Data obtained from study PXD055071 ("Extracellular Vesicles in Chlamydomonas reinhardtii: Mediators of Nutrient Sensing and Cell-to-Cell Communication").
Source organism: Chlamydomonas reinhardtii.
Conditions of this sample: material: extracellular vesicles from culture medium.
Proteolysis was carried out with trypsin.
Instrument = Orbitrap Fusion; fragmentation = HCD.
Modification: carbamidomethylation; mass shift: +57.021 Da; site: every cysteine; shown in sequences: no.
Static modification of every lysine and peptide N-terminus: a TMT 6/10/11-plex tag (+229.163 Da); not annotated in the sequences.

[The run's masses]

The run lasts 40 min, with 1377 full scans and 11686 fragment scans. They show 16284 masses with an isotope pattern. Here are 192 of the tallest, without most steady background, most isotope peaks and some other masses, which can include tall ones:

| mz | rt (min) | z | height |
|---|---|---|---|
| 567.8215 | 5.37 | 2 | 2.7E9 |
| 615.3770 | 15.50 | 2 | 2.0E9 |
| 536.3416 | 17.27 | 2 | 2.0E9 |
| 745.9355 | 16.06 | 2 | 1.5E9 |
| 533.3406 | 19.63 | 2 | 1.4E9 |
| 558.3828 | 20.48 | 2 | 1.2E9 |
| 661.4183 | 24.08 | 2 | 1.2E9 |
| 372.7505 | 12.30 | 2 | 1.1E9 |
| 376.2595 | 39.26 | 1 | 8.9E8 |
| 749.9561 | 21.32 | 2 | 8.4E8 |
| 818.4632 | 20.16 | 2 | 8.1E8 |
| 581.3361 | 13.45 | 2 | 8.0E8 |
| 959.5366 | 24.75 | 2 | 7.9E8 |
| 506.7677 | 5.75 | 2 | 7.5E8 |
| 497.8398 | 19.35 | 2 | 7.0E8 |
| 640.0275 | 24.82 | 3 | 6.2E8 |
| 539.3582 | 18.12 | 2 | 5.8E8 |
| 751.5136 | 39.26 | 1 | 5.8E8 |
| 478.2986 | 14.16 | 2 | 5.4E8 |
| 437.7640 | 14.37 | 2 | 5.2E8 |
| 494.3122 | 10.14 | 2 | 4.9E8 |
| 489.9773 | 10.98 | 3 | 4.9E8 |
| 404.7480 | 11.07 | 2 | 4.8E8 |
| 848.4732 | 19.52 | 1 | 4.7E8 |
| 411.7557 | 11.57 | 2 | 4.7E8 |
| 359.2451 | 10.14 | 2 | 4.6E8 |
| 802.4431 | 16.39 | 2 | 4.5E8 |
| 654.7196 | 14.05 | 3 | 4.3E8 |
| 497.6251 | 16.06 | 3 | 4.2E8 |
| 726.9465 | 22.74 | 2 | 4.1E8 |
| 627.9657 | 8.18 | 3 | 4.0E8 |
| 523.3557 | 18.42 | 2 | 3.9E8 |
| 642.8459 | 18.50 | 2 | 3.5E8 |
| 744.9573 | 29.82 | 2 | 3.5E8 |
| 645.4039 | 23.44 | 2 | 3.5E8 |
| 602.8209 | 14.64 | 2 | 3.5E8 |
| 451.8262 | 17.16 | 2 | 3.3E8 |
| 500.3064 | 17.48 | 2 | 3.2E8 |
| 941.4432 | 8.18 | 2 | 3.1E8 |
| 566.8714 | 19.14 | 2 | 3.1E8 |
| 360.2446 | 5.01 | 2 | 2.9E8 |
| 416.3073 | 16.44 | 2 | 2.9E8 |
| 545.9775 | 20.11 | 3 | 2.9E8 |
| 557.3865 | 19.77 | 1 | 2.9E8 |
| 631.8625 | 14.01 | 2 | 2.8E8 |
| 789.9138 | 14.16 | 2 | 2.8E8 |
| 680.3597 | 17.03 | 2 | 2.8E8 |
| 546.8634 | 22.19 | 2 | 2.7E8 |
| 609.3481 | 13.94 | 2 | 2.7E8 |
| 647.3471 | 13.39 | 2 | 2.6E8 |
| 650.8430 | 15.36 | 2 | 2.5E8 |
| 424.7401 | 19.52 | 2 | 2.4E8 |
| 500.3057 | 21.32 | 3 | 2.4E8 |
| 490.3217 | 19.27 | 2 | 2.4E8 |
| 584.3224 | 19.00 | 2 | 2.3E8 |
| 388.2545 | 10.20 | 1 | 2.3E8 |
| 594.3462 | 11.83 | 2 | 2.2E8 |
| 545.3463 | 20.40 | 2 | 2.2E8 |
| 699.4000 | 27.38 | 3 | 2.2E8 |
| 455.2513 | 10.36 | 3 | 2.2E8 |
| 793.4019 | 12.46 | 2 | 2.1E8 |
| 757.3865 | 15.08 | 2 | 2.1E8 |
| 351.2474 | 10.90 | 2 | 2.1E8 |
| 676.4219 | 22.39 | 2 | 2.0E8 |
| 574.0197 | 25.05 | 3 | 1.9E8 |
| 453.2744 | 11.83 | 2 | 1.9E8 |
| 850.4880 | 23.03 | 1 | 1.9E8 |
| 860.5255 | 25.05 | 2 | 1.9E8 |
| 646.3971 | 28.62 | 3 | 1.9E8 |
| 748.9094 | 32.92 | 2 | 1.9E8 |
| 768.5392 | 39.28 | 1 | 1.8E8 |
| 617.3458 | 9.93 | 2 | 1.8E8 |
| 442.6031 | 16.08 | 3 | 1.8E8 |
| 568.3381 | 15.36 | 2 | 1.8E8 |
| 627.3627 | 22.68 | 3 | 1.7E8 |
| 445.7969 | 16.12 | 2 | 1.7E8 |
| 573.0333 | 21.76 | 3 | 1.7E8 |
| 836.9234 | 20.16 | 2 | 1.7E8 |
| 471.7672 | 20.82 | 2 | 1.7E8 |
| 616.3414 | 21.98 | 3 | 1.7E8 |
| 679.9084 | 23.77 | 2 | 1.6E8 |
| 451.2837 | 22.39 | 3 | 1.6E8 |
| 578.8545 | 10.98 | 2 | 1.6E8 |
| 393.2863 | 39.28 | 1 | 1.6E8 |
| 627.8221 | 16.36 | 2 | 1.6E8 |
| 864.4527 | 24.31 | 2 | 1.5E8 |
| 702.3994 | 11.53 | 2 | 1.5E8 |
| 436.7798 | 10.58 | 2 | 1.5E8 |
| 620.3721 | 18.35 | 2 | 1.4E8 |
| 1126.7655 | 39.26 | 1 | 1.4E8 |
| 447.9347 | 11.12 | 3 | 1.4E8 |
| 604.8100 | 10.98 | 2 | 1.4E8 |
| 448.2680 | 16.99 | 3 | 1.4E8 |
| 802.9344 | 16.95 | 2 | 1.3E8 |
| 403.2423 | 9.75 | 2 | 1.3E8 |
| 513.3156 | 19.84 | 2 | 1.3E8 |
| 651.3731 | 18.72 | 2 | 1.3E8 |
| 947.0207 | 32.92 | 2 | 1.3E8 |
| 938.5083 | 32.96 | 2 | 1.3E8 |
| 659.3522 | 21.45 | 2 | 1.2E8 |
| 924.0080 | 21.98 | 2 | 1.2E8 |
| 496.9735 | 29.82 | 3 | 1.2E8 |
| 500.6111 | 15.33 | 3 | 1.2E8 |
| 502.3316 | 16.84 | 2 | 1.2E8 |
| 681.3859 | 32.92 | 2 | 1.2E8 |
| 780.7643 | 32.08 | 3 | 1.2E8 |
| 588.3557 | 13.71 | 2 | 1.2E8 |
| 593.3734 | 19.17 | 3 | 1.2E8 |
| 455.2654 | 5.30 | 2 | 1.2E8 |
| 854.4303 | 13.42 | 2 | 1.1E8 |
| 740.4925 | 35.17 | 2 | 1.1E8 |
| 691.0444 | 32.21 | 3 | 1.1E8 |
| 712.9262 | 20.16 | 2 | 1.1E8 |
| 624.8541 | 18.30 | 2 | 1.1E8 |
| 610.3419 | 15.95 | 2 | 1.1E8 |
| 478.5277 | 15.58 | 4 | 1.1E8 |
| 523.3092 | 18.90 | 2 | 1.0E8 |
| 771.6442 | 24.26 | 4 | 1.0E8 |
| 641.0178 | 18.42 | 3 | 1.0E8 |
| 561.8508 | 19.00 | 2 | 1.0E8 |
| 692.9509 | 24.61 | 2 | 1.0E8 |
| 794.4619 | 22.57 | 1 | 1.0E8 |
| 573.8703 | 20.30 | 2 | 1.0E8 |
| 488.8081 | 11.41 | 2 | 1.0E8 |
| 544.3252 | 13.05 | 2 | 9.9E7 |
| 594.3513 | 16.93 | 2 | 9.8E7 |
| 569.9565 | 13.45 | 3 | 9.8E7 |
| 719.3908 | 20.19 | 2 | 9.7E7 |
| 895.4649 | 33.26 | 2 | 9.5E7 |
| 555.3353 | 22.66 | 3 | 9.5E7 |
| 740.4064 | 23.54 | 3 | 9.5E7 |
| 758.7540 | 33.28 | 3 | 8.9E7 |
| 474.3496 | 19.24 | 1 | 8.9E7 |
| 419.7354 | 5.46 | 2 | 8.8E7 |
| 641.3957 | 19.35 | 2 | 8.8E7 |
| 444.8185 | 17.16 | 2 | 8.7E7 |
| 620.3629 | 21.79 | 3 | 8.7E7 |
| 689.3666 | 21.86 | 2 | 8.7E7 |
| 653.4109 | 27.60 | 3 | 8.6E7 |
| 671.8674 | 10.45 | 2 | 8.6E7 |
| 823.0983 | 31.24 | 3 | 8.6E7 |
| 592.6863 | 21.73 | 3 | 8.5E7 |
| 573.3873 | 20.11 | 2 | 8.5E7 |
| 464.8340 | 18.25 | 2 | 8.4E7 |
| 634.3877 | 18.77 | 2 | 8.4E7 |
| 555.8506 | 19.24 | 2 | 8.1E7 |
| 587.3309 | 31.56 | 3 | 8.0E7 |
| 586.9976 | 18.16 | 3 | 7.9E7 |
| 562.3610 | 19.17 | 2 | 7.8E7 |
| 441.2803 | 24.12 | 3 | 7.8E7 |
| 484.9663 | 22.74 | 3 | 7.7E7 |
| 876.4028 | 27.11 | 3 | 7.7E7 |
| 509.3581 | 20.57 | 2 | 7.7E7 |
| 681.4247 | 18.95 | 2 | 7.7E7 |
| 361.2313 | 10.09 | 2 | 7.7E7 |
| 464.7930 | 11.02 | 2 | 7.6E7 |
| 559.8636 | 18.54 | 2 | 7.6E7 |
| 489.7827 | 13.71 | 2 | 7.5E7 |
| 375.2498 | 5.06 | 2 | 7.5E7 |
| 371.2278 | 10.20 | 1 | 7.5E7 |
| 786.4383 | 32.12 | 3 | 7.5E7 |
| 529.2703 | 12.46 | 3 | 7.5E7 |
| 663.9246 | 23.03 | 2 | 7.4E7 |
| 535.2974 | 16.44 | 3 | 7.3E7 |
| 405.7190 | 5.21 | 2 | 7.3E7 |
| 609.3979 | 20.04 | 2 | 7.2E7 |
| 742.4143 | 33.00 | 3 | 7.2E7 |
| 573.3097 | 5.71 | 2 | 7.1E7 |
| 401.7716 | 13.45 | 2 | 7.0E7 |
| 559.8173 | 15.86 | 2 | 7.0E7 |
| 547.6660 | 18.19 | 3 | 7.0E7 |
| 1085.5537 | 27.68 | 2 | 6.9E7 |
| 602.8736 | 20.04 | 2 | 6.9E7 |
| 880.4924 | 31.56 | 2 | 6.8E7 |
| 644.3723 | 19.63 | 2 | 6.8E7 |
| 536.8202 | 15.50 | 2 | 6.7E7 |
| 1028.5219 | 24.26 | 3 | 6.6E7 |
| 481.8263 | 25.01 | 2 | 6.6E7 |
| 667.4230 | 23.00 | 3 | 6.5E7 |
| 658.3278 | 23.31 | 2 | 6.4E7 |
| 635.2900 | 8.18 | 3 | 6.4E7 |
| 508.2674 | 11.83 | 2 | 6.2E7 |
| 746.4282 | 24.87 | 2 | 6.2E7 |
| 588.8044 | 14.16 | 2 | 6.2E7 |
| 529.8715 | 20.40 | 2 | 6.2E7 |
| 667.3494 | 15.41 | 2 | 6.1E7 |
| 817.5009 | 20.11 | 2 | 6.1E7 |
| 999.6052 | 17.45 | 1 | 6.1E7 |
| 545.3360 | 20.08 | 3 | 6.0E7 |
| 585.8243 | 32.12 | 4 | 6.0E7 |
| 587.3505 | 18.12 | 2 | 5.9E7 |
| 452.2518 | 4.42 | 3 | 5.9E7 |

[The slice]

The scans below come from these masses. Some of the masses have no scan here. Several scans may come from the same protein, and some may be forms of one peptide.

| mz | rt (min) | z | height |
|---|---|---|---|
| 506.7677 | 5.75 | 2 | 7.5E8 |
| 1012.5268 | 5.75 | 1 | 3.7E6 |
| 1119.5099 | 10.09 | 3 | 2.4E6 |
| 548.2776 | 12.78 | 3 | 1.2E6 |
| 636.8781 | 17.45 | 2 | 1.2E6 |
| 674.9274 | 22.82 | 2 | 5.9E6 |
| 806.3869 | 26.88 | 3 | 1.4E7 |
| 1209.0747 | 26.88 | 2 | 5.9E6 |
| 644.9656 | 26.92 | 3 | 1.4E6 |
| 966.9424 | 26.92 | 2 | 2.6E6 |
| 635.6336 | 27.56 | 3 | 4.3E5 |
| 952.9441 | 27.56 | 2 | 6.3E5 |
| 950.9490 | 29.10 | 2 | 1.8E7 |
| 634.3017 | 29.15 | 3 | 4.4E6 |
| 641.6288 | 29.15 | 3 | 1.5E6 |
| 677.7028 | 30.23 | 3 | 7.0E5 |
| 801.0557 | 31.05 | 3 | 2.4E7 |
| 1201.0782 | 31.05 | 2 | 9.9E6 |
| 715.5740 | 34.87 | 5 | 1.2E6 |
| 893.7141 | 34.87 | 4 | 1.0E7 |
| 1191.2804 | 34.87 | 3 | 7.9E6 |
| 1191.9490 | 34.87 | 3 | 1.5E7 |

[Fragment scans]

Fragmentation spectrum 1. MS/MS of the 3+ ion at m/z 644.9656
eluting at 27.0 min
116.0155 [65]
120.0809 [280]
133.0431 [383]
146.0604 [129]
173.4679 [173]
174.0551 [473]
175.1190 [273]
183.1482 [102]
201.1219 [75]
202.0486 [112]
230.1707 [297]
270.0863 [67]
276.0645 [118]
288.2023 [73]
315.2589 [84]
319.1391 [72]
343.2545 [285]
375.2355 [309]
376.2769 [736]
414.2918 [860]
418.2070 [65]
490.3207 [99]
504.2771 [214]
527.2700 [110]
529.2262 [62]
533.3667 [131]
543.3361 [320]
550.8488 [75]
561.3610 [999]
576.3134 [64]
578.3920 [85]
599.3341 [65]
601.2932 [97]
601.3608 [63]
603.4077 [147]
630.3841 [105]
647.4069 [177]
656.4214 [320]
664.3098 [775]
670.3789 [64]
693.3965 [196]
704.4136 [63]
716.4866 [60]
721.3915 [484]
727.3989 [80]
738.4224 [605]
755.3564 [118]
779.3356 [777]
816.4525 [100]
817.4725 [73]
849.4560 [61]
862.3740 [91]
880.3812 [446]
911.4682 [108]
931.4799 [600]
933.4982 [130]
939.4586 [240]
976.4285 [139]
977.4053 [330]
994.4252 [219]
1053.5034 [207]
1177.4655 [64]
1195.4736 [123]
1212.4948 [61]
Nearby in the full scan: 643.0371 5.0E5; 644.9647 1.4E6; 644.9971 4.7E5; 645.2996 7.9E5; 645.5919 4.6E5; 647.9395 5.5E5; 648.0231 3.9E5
Fragment annotation:
175.12 y1 +R
288.20 y2 +L
375.24 y3 +S
504.28 y4 +E
664.31 y5 +C
779.34 y6 +D
880.38 y7 +T
994.43 y8 +N
1212.49 y9 +W[Dioxidation]
343.25 b1 +I
414.29 b2 +A
561.36 b3 +F
721.39 b4 +C
939.46 b5 +W[Dioxidation]
1053.50 b6 +N
862.37 y7-18
977.41 y8-17
1195.47 y9-17
315.26 a1
533.37 a3
693.40 a4
911.47 a5
201.12 int(SL)
276.06 int(DC)
120.08 immonium F
133.04 immonium C(cam)
230.17 whole tag
Proposed peptide: IAFCW[Dioxidation]NTDCESLR 90%
From: Uncharacterized protein (CHLRE_07g321400v5, A0A2K3DJ22)

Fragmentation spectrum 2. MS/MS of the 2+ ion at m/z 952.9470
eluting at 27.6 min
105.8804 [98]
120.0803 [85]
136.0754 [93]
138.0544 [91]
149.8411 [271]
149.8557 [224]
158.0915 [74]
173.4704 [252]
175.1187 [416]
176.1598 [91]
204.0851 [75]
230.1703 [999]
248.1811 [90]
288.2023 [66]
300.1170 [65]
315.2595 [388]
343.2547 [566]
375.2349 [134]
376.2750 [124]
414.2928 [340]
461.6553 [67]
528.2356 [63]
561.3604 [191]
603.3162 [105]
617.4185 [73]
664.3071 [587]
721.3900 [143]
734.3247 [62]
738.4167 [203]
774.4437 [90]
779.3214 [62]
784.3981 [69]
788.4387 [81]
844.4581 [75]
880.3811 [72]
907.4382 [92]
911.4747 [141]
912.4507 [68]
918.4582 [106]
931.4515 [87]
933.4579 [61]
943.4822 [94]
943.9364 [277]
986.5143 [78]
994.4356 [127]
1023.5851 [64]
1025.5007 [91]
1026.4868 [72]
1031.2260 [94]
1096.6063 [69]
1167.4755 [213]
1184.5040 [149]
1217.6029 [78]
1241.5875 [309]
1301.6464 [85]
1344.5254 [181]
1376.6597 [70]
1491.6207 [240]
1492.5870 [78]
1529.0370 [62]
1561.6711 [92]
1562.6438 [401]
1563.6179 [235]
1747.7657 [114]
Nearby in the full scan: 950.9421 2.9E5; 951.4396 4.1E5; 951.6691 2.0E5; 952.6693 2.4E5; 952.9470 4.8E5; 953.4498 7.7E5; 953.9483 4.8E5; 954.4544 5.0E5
Relative to scan 1, this peptide measures about 28.00 Da lighter. The peaks in common include scan 1's b4, y1, y2, y3, y5, y6, y7 and y8. Shifted by that mass: scan 1's b5 to 911.47, b6 to 1025.50, y9 to 1184.50.
Fragment annotation:
175.12 y1 +R
288.20 y2 +L
375.23 y3 +S
664.31 y5 +CE
779.32 y6 +D
880.38 y7 +T
994.44 y8 +N
1184.50 y9 +W[Trp->Kynurenin]
1344.53 y10 +C
1491.62 y11 +F
1562.64 y12 +A
343.25 b1 +I
414.29 b2 +A
561.36 b3 +F
721.39 b4 +C
911.47 b5 +W[Trp->Kynurenin]
1025.50 b6 +N
1241.59 b8 +TD
158.09 y1-17
1167.48 y9-17
315.26 a1
943.94 precursor-18^2+
120.08 immonium F
230.17 whole tag
Proposed peptide: IAFCW[Trp->Kynurenin]NTDCESLR 90%
From: Uncharacterized protein (CHLRE_07g321400v5, A0A2K3DJ22)

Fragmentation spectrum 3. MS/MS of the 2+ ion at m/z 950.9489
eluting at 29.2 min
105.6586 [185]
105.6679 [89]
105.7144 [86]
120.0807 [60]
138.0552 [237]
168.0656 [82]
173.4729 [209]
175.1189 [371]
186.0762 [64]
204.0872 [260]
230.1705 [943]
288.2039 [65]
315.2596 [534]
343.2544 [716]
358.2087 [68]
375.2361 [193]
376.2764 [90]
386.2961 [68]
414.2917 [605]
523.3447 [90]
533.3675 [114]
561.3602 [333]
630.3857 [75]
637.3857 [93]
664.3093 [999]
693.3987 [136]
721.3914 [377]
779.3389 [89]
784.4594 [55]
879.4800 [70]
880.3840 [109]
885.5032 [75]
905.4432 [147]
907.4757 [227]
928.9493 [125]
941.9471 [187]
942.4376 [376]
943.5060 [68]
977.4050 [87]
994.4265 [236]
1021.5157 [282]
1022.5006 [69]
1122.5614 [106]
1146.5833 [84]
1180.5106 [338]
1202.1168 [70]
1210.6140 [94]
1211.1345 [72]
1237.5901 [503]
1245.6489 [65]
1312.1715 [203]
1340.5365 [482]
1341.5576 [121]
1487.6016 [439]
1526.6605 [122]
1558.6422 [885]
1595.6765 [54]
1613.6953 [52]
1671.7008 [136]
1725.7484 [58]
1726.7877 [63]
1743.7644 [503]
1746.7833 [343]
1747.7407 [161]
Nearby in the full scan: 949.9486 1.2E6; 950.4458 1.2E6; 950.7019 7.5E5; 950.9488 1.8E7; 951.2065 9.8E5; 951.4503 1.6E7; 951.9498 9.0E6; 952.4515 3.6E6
Relative to scan 2, this peptide measures about 4.00 Da lighter. The peaks in common include that scan's b4, y1, y2, y3, y5, y6, y7 and y8. Moved by the same mass: scan 2's b5 to 907.48, b6 to 1021.52, b8 to 1237.59, y9 to 1180.51, y10 to 1340.54.
Fragment annotation:
175.12 y1 +R
288.20 y2 +L
375.24 y3 +S
664.31 y5 +CE
779.34 y6 +D
880.38 y7 +T
994.43 y8 +N
1180.51 y9 +W
1340.54 y10 +C
1487.60 y11 +F
1558.64 y12 +A
343.25 b1 +I
414.29 b2 +A
561.36 b3 +F
721.39 b4 +C
907.48 b5 +W
1021.52 b6 +N
1122.56 b7 +T
1237.59 b8 +D
1526.66 b10 +CE
1613.70 b11 +S
1726.79 b12 +L
358.21 y3-17
977.41 y8-17
1595.68 b11-18
315.26 a1
386.30 a2
533.37 a3
693.40 a4
879.48 a5
941.95 precursor-18^2+
942.44 precursor-17^2+
120.08 immonium F
230.17 whole tag
Proposed peptide: IAFCWNTDCESLR 99%
From: Uncharacterized protein (CHLRE_07g321400v5, A0A2K3DJ22)

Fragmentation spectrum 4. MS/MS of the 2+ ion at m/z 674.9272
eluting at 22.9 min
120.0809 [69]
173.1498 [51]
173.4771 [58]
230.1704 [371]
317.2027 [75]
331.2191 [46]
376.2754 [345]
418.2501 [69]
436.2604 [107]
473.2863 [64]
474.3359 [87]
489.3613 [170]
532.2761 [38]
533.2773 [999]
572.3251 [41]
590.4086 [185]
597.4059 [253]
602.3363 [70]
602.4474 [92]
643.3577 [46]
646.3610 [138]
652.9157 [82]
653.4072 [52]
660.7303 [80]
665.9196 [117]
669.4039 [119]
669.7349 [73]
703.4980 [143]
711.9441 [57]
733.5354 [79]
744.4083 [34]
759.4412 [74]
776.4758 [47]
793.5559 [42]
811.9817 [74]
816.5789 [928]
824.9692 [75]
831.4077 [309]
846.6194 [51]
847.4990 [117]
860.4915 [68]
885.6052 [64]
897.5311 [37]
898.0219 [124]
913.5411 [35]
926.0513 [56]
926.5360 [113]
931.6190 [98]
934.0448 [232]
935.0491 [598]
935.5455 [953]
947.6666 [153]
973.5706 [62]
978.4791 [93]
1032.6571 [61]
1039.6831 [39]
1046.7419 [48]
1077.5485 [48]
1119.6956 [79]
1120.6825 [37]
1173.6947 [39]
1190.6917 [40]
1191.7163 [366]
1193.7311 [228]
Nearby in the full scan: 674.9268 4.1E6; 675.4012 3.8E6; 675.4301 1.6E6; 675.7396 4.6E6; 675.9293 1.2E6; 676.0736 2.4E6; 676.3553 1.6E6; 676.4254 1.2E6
Fragment annotation:
376.28 y1 +K
489.36 y2 +I
590.41 y3 +T
703.50 y4 +I
816.58 y5 +I
1032.66 y7 +TN[Deamidated]
317.20 b1 +S
418.25 b2 +T
533.28 b3 +N[Deamidated]
646.36 b4 +I
759.44 b5 +I
860.49 b6 +T
973.57 b7 +I
665.92 precursor-18^2+
230.17 whole tag
Proposed peptide: STN[Deamidated]IITIK 99%
From: Uncharacterized protein (CHLRE_07g321400v5, A0A2K3DJ22)

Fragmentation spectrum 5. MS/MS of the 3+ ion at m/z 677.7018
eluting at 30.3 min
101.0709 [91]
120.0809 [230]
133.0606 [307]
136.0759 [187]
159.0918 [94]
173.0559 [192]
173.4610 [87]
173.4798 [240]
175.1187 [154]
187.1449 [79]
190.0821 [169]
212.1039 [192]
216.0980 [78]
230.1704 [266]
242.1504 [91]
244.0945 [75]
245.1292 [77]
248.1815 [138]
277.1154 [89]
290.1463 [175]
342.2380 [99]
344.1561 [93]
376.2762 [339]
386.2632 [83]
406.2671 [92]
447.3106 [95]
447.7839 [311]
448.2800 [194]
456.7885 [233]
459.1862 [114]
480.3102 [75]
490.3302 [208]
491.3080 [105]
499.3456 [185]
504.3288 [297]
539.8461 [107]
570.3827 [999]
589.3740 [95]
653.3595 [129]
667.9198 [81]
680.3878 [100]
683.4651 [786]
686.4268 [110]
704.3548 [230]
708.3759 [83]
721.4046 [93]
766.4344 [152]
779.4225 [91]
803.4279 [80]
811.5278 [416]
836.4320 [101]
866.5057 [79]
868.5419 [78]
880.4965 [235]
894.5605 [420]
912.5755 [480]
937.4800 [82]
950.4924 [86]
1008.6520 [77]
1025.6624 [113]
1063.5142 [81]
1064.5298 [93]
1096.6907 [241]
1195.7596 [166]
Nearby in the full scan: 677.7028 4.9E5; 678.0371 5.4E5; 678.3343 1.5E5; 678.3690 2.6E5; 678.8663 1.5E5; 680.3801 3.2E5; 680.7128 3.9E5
Fragment annotation:
133.06 y1 +N
190.08 y2 +G
277.12 y3 +S
386.26 b2 +GV
499.35 b3 +L
570.38 b4 +A
683.47 b5 +L
811.53 b6 +Q
912.58 b7 +T
1025.66 b8 +I
1096.69 b9 +A
1195.76 b10 +V
173.06 y2-17
894.56 b7-18
216.10 int(TN)
242.15 int(LQ)
244.09 int(QD)
344.16 int(TNQ)
459.19 int(TNQD)
101.07 immonium Q
230.17 whole tag
Proposed peptide: GVLALQTIAVTNQDTSGN 99%
From: Uncharacterized protein (CHLRE_07g321400v5, A0A2K3DJ22)

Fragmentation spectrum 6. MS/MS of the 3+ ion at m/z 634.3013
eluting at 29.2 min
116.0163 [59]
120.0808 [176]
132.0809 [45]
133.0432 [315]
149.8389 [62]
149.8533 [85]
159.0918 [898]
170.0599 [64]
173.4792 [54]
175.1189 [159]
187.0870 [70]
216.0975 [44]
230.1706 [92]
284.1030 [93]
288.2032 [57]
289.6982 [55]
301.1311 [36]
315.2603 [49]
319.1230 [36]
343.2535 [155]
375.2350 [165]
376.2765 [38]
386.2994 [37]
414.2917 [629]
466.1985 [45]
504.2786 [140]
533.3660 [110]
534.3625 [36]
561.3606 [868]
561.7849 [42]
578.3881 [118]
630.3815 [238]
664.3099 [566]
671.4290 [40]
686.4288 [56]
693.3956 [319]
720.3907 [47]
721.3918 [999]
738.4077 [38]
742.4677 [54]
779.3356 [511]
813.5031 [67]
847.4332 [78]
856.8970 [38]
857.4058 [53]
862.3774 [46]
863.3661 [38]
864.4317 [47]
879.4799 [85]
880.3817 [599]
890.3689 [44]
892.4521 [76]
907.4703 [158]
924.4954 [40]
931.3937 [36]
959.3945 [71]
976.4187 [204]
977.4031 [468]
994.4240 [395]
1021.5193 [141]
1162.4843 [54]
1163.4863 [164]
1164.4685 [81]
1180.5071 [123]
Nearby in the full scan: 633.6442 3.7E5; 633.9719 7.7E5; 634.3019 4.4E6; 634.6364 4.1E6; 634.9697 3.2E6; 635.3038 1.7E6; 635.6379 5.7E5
Same neutral mass as scan 3, in a different charge state and at about the same time. The peaks in common include scan 3's y1, y2, y3, y5, y6, y7, y8 and y9.
Fragment annotation:
175.12 y1 +R
288.20 y2 +L
375.24 y3 +S
504.28 y4 +E
664.31 y5 +C
779.34 y6 +D
880.38 y7 +T
994.42 y8 +N
1180.51 y9 +W
343.25 b1 +I
414.29 b2 +A
561.36 b3 +F
721.39 b4 +C
907.47 b5 +W
1021.52 b6 +N
862.38 y7-18
976.42 y8-18
977.40 y8-17
1163.49 y9-17
315.26 a1
386.30 a2
533.37 a3
693.40 a4
879.48 a5
216.10 int(NT)
301.13 int(WN)
120.08 immonium F
133.04 immonium C(cam)
159.09 immonium W
230.17 whole tag
Proposed peptide: IAFCWNTDCESLR 99%
From: Uncharacterized protein (CHLRE_07g321400v5, A0A2K3DJ22)

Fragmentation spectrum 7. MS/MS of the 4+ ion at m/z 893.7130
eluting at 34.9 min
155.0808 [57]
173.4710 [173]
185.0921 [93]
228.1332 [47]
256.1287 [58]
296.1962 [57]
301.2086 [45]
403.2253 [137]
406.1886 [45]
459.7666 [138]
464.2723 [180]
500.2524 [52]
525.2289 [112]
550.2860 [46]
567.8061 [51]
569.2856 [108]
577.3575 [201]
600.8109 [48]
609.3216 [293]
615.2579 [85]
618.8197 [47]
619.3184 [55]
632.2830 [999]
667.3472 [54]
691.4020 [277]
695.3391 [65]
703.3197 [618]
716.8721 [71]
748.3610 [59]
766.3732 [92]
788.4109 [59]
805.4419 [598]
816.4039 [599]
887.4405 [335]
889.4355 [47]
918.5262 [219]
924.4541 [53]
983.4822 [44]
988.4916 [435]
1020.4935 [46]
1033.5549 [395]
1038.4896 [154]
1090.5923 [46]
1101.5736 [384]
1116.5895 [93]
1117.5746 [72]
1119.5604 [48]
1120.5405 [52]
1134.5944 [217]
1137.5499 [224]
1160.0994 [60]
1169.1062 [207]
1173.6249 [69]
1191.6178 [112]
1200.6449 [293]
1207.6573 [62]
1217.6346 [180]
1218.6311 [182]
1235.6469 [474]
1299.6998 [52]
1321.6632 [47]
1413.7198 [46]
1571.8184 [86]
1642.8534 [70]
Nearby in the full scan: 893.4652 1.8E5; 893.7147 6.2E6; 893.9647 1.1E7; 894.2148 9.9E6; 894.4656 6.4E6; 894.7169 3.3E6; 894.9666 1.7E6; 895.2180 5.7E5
Fragment annotation:
406.19 y3 +CAR
632.28 y5 +PE
703.32 y6 +A
816.40 y7 +L
887.44 y8 +A
988.49 y9 +T
1101.57 y10 +L
1200.64 y11 +V
1299.70 y12 +V
1571.82 y15 +GTN
1642.85 y16 +A
1169.11 y24^2+
301.21 b1 +A
464.27 b2 +Y
577.36 b3 +I
691.40 b4 +N
805.44 b5 +N
918.53 b6 +L
1033.55 b7 +D
1134.59 b8 +T
1235.65 b9 +T
615.26 y5-17
1160.10 y24-18^2+
788.41 b5-17
1116.59 b8-18
1117.57 b8-17
1217.63 b9-18
1218.63 b9-17
1207.66 a9
155.08 int(PG)
228.13 int(IN)
256.13 int(TPG)
525.23 int(PGTGPD)
Proposed peptide: AYINNLDTTPGTGPDGLAGTNVVLTALAPECAR 99%
From: Uncharacterized protein (CHLRE_07g321400v5, A0A2K3DJ22)

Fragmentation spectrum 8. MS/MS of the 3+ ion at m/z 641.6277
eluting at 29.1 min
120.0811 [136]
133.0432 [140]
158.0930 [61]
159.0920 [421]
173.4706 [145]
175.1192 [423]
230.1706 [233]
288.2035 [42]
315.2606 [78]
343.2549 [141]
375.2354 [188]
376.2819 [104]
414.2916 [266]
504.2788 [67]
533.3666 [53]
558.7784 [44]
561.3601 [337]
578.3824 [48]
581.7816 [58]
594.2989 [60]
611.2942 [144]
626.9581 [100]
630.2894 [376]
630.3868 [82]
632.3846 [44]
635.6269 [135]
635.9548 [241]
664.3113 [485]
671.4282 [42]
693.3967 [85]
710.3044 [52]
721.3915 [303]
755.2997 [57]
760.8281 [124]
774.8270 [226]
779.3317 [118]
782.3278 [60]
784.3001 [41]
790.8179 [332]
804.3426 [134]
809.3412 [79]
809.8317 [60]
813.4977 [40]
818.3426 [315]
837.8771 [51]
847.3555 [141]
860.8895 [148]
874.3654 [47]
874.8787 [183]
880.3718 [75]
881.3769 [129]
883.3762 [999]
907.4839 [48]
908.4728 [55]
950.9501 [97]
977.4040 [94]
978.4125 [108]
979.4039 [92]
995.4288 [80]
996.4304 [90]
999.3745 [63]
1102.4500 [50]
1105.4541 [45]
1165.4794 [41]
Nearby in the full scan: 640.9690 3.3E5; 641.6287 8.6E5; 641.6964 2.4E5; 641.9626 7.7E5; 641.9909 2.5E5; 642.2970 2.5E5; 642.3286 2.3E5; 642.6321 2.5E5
Fragment annotation: no assignments
Proposed peptide: no peptide assigned

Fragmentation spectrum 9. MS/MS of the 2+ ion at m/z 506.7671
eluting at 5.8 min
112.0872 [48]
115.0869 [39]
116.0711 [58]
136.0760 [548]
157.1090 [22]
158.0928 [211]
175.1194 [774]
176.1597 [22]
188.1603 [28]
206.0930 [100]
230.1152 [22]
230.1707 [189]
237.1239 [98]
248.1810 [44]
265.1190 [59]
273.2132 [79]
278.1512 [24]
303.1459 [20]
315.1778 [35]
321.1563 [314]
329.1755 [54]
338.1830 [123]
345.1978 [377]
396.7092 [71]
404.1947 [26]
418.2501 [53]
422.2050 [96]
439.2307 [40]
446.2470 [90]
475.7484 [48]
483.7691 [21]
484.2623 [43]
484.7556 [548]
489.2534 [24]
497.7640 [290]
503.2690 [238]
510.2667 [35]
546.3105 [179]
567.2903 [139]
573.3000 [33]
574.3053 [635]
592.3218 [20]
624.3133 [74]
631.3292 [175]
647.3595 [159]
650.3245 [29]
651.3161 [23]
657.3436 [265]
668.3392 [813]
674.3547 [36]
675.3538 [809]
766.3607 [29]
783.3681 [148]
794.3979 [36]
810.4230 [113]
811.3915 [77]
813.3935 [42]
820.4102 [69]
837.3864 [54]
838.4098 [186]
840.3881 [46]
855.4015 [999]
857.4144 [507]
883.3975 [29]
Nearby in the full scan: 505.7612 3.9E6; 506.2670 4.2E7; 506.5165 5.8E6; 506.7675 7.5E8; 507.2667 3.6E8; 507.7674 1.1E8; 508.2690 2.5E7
Fragment annotation:
175.12 y1 +R
338.18 y2 +Y
439.23 y3 +T
510.27 y4 +A
567.29 y5 +G
668.34 y6 +T
345.20 b1 +D
446.25 b2 +T
503.27 b3 +G
574.31 b4 +A
675.35 b5 +T
838.41 b6 +Y
157.11 y1-18
158.09 y1-17
321.16 y2-17
422.21 y3-17
650.32 y6-18
651.32 y6-17
657.34 b5-18
820.41 b6-18
418.25 a2
546.31 a4
647.36 a5
810.42 a6
497.76 precursor-18^2+
230.12 int(TGA)
237.12 int(TY-28)
265.12 int(TY)
112.09 immonium R-17
136.08 immonium Y
230.17 whole tag
Proposed peptide: DTGATYR 99%
From: Uncharacterized protein (CHLRE_07g321400v5, A0A2K3DJ22)

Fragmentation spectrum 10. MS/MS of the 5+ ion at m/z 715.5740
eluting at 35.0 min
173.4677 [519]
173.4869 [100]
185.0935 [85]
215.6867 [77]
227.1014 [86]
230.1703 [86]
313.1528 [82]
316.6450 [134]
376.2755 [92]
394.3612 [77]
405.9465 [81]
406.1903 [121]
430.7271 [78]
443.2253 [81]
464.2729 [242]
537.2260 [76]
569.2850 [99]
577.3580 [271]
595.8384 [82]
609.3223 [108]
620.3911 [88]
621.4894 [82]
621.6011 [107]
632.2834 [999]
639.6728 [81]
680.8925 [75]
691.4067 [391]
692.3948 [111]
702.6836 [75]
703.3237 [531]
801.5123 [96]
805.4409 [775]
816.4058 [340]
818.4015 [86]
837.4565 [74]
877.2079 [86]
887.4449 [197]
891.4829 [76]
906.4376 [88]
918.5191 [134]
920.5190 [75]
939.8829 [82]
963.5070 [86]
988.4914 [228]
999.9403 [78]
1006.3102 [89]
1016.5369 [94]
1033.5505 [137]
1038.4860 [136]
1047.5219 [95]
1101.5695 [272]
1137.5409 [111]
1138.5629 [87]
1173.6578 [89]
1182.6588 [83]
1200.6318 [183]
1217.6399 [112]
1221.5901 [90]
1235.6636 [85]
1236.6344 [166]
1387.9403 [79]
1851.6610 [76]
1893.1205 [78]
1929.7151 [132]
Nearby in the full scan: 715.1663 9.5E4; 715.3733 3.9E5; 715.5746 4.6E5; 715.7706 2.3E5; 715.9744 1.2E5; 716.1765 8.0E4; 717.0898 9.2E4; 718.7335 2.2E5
Fragment annotation:
406.19 y3 +CAR
632.28 y5 +PE
316.65 y5^2+
703.32 y6 +A
816.41 y7 +L
887.44 y8 +A
988.49 y9 +T
1101.57 y10 +L
1200.63 y11 +V
464.27 b2 +AY
577.36 b3 +I
691.41 b4 +N
805.44 b5 +N
918.52 b6 +L
1033.55 b7 +D
1235.66 b9 +TT
1016.54 b7-17
1217.64 b9-18
227.10 int(PE)
313.15 int(PGTG)
230.17 whole tag
Proposed peptide: AYINNLDTTPGTGPDGLAGTNVVLTALAPECAR selected as M+2 85%; or other 15%
From: Uncharacterized protein (CHLRE_07g321400v5, A0A2K3DJ22)

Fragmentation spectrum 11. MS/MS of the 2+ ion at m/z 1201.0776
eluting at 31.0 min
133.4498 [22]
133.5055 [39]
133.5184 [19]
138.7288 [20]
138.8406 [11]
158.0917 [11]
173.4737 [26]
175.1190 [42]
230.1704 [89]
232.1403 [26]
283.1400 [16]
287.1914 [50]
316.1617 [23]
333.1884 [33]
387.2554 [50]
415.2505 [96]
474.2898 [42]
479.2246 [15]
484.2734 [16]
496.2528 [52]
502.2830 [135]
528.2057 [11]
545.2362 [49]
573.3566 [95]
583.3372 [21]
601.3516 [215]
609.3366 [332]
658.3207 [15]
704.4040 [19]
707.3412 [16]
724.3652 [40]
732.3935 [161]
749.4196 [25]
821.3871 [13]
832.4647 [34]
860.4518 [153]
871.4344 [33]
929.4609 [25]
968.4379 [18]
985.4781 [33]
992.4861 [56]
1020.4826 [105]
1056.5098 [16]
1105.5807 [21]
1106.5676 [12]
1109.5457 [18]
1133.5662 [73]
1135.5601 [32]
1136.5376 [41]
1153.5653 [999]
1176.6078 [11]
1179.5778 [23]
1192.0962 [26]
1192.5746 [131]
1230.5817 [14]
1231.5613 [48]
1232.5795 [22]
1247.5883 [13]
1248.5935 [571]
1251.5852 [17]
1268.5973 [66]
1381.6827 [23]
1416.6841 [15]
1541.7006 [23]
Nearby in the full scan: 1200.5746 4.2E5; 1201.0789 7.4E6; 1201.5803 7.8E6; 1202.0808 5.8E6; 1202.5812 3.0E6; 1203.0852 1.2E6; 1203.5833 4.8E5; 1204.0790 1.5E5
Fragment annotation:
175.12 y1 +R
232.14 y2 +G
333.19 y3 +T
496.25 y4 +Y
609.34 y5 +I
724.37 y6 +D
871.43 y7 +F
985.48 y8 +N
1056.51 y9 +A
1153.57 y10 +P
1268.60 y11 +D
1381.68 y12 +I
1541.70 y13 +C
287.19 b1 +G
415.25 b2 +Q
502.28 b3 +S
601.35 b4 +V
732.39 b5 +M
860.45 b6 +Q
1020.48 b7 +C
1133.57 b8 +I
1248.59 b9 +D
1416.68 b11 +PA
158.09 y1-17
316.16 y3-17
479.22 y4-17
707.34 y6-17
1135.56 y10-18
1136.54 y10-17
484.27 b3-18
583.34 b4-18
1230.58 b9-18
1231.56 b9-17
387.26 a2
474.29 a3
573.36 a4
992.49 a7
1192.57 precursor-17^2+
283.14 int(PAN)
545.24 int(PANFD)
658.32 int(PANFDI)
230.17 whole tag
Proposed peptide: GQSVMQCIDPANFDIYTGR 99%
From: Uncharacterized protein (CHLRE_07g321400v5, A0A2K3DJ22)

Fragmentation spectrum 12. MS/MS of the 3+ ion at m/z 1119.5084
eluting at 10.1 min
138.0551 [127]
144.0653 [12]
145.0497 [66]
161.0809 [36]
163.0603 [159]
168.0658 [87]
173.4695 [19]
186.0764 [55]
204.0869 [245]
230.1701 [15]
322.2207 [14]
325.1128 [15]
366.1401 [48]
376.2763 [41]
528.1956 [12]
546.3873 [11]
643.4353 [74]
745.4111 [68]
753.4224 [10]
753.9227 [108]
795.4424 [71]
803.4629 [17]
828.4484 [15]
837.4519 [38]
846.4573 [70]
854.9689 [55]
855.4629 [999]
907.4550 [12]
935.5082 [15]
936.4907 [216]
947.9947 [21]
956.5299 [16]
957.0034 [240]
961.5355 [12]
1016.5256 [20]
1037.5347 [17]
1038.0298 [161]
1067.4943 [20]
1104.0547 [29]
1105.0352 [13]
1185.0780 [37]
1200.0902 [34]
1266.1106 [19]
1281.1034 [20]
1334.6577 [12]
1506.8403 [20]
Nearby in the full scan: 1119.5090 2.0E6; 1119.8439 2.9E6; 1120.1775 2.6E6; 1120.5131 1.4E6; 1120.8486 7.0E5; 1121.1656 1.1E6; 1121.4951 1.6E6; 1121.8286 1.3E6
Fragment annotation:
376.28 y1 +K
546.39 y3 +GI
643.44 y4 +P
322.22 y4^2+
803.46 y5 +C
961.54 y7 +GT
138.06 ox HexNAc fragment
144.07 ox HexNAc fragment
168.07 ox HexNAc-2H2O
186.08 ox HexNAc-H2O
204.09 ox HexNAc
366.14 ox HexHexNAc
528.20 ox Hex2HexNAc
753.92 Y0^2+
855.46 Y1^2+
957.00 Y2^2+
1038.03 Y3^2+
1200.09 Y5^2+
1506.84 Y0
230.17 whole tag
Proposed peptide: TTNGTCPGIK with an N-glycan of about 1849 Da, composition not settled, taking the precursor as the M+1 isotope peak 90%
From: Uncharacterized protein (CHLRE_07g321400v5, A0A2K3DJ22)

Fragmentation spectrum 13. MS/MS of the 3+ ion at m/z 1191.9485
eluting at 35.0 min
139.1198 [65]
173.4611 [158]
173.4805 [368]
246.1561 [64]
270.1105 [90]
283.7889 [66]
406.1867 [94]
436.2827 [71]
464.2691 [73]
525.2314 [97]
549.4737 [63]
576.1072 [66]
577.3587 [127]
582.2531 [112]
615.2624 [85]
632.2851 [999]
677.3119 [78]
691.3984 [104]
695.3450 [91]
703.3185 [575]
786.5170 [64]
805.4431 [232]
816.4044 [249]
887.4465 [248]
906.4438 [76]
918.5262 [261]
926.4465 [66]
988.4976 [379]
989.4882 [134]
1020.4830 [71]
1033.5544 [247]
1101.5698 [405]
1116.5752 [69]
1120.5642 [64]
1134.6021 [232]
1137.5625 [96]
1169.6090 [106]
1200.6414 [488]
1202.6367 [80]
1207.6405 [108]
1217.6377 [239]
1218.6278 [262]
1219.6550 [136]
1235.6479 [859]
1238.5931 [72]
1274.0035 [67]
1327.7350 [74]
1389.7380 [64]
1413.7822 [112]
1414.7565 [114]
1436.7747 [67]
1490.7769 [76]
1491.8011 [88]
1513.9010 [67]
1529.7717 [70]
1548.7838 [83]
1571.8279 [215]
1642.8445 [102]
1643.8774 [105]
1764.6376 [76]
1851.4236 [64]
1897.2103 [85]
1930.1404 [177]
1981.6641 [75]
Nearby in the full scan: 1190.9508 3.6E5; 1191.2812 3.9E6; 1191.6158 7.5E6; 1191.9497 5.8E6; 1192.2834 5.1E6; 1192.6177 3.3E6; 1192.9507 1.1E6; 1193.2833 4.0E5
Fragment annotation:
246.16 y2 +AR
406.19 y3 +C
632.29 y5 +PE
703.32 y6 +A
816.40 y7 +L
887.45 y8 +A
988.50 y9 +T
1101.57 y10 +L
1200.64 y11 +V
1571.83 y15
1642.84 y16 +A
1120.56 y23^2+
464.27 b2 +AY
577.36 b3 +I
691.40 b4 +N
805.44 b5 +N
918.53 b6 +L
1033.55 b7 +D
1134.60 b8 +T
1235.65 b9 +T
1389.74 b11 +PG
1490.78 b12 +T
615.26 y5-17
1116.58 b8-18
1217.64 b9-18
1218.63 b9-17
1529.77 b13-18
436.28 a2
270.11 int(GPD)
525.23 int(PGTGPD)
Proposed peptide: AYINNLDTTPGTGPDGLAGTNVVLTALAPECAR selected as M+2 98%
From: Uncharacterized protein (CHLRE_07g321400v5, A0A2K3DJ22)

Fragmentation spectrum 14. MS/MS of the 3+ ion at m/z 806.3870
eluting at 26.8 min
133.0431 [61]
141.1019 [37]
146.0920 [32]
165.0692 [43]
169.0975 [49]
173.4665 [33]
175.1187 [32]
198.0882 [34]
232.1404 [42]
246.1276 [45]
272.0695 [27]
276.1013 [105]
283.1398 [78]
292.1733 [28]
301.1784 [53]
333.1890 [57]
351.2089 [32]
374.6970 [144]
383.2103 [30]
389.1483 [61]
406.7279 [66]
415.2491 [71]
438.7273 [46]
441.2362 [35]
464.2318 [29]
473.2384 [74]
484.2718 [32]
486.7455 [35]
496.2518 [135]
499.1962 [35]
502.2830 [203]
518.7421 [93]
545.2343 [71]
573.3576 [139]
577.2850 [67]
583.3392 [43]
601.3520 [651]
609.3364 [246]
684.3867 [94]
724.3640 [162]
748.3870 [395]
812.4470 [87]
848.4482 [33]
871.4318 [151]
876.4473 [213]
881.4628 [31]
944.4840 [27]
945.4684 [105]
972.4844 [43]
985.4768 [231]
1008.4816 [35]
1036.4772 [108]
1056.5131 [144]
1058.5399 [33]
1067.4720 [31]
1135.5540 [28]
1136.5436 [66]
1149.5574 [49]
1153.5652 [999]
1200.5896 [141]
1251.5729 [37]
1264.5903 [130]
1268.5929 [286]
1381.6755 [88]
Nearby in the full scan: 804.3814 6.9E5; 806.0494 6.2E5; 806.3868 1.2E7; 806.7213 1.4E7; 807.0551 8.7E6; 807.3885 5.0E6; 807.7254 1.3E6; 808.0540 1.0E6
Compared with scan 11, the neutral mass is about 16.00 Da heavier. The peaks in common include that scan's y5, y6, y7, y8, y9, y10, y11 and y12. Moved by the same mass: scan 11's b5 to 748.39, b6 to 876.45, b7 to 1036.48, b8 to 1149.56, b9 to 1264.59.
Fragment annotation:
175.12 y1 +R
232.14 y2 +G
333.19 y3 +T
496.25 y4 +Y
609.34 y5 +I
724.36 y6 +D
871.43 y7 +F
985.48 y8 +N
1056.51 y9 +A
1153.57 y10 +P
577.29 y10^2+
1268.59 y11 +D
1381.68 y12 +I
415.25 b2 +GQ
502.28 b3 +S
601.35 b4 +V
748.39 b5 +M[Oxidation]
876.45 b6 +Q
1036.48 b7 +C
1149.56 b8 +I
1264.59 b9 +D
1135.55 y10-18
1136.54 y10-17
1251.57 y11-17
484.27 b3-18
583.34 b4-18
684.39 b5-64
812.45 b6-64
972.48 b7-64
1200.59 b9-64
573.36 a4
848.45 a6
1008.48 a7
141.10 int(PA-28)
169.10 int(PA)
276.10 int(M[Oxidation]Q)
283.14 int(PAN)
389.15 int(CID)
545.23 int(PANFD)
133.04 immonium C(cam)
Proposed peptide: GQSVM[Oxidation]QCIDPANFDIYTGR 99%
From: Uncharacterized protein (CHLRE_07g321400v5, A0A2K3DJ22)

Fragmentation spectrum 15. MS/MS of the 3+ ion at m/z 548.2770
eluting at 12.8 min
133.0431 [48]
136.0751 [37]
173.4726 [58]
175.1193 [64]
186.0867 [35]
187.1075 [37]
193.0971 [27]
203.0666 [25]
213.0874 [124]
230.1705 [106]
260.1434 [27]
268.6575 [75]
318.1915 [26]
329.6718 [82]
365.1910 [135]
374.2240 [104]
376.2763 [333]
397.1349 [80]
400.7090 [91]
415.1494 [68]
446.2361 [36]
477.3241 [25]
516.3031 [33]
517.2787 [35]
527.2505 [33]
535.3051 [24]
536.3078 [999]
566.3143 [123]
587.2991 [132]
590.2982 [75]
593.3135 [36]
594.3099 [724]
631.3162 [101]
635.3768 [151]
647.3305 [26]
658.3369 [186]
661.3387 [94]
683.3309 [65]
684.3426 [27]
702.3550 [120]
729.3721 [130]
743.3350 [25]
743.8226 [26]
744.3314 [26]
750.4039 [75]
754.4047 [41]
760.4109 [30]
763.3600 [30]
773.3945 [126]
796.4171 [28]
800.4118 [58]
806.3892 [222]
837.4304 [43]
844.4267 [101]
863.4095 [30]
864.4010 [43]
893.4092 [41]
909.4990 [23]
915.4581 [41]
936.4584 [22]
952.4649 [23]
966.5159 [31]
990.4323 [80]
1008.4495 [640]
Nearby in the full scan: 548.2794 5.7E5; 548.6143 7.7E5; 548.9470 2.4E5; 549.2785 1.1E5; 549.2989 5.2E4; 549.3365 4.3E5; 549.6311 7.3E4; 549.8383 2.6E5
Fragment annotation: no assignments
Proposed peptide: unassigned

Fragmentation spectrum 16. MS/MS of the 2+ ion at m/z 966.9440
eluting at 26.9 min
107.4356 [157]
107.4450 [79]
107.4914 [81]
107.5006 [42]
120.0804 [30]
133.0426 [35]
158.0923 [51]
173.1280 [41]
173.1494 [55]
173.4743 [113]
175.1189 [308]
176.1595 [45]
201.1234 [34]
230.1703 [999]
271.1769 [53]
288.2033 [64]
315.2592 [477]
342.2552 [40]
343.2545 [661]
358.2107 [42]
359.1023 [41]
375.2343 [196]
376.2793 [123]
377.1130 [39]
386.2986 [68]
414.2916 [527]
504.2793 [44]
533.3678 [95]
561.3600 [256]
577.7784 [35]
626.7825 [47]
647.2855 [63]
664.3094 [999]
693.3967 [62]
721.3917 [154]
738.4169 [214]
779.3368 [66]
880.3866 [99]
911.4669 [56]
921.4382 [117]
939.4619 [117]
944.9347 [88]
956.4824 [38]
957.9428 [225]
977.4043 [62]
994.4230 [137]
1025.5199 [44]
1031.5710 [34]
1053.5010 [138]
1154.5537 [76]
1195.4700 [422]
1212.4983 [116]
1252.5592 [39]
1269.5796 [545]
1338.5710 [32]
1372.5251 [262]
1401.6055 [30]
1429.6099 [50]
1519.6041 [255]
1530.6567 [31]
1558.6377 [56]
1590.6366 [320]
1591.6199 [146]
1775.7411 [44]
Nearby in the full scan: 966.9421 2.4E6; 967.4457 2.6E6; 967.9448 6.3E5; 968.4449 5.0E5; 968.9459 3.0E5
Same neutral mass as scan 1, at another charge and at about the same time. The peaks in common include scan 1's y2, y3, y4, y5, y6, y7, y8 and y9.
Fragment annotation:
175.12 y1 +R
288.20 y2 +L
375.23 y3 +S
504.28 y4 +E
664.31 y5 +C
779.34 y6 +D
880.39 y7 +T
994.42 y8 +N
1212.50 y9 +W[Dioxidation]
1372.53 y10 +C
1519.60 y11 +F
1590.64 y12 +A
343.25 b1 +I
414.29 b2 +A
561.36 b3 +F
721.39 b4 +C
939.46 b5 +W[Dioxidation]
1053.50 b6 +N
1154.55 b7 +T
1269.58 b8 +D
1429.61 b9 +C
158.09 y1-17
271.18 y2-17
358.21 y3-17
647.29 y5-17
977.40 y8-17
1195.47 y9-17
1252.56 b8-17
315.26 a1
386.30 a2
533.37 a3
693.40 a4
911.47 a5
957.94 precursor-18^2+
173.13 int(SL-28)
201.12 int(SL)
359.10 int(TDC-18)
377.11 int(TDC)
120.08 immonium F
133.04 immonium C(cam)
230.17 whole tag
Proposed peptide: IAFCW[Dioxidation]NTDCESLR 90%
From: Uncharacterized protein (CHLRE_07g321400v5, A0A2K3DJ22)

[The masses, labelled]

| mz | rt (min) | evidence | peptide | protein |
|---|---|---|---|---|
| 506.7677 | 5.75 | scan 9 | DTGATYR | Uncharacterized protein (A0A2K3DJ22) |
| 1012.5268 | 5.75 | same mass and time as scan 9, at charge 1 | DTGATYR | Uncharacterized protein (A0A2K3DJ22) |
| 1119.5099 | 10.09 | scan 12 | TTNGTCPGIK plus an N-glycan near 1849 Da; its composition is open, taking the precursor as the M+1 isotope peak | Uncharacterized protein (A0A2K3DJ22) |
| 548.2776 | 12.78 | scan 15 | not assigned | - |
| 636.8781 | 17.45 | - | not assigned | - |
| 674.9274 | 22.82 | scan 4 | STN[Deamidated]IITIK | Uncharacterized protein (A0A2K3DJ22) |
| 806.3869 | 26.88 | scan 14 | GQSVM[Oxidation]QCIDPANFDIYTGR | Uncharacterized protein (A0A2K3DJ22) |
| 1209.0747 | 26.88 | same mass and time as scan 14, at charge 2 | GQSVM[Oxidation]QCIDPANFDIYTGR | Uncharacterized protein (A0A2K3DJ22) |
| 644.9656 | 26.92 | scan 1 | IAFCW[Dioxidation]NTDCESLR | Uncharacterized protein (A0A2K3DJ22) |
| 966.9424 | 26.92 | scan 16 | IAFCW[Dioxidation]NTDCESLR | Uncharacterized protein (A0A2K3DJ22) |
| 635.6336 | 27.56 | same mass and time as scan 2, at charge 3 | IAFCW[Trp->Kynurenin]NTDCESLR | Uncharacterized protein (A0A2K3DJ22) |
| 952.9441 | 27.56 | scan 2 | IAFCW[Trp->Kynurenin]NTDCESLR | Uncharacterized protein (A0A2K3DJ22) |
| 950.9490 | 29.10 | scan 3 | IAFCWNTDCESLR | Uncharacterized protein (A0A2K3DJ22) |
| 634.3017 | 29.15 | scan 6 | IAFCWNTDCESLR | Uncharacterized protein (A0A2K3DJ22) |
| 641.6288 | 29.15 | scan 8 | not assigned | - |
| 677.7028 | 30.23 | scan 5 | GVLALQTIAVTNQDTSGN | Uncharacterized protein (A0A2K3DJ22) |
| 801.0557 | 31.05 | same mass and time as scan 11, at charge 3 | GQSVMQCIDPANFDIYTGR | Uncharacterized protein (A0A2K3DJ22) |
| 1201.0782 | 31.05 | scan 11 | GQSVMQCIDPANFDIYTGR | Uncharacterized protein (A0A2K3DJ22) |
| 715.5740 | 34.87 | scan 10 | AYINNLDTTPGTGPDGLAGTNVVLTALAPECAR selected as M+2 | Uncharacterized protein (A0A2K3DJ22) |
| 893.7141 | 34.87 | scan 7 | AYINNLDTTPGTGPDGLAGTNVVLTALAPECAR | Uncharacterized protein (A0A2K3DJ22) |
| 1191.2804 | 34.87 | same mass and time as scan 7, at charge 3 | AYINNLDTTPGTGPDGLAGTNVVLTALAPECAR | Uncharacterized protein (A0A2K3DJ22) |
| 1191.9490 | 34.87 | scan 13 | AYINNLDTTPGTGPDGLAGTNVVLTALAPECAR selected as M+2 | Uncharacterized protein (A0A2K3DJ22) |

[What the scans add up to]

- Scans 1, 2, 3, 4, 5, 6, 7, 9, 10, 11, 12, 13, 14 and 16: 7 peptides of Uncharacterized protein (CHLRE_07g321400v5, A0A2K3DJ22). These scans cover residues 477-494, 1086-1098, 1107-1154, 1216-1225 and 1241-1259 of its 1914 residues.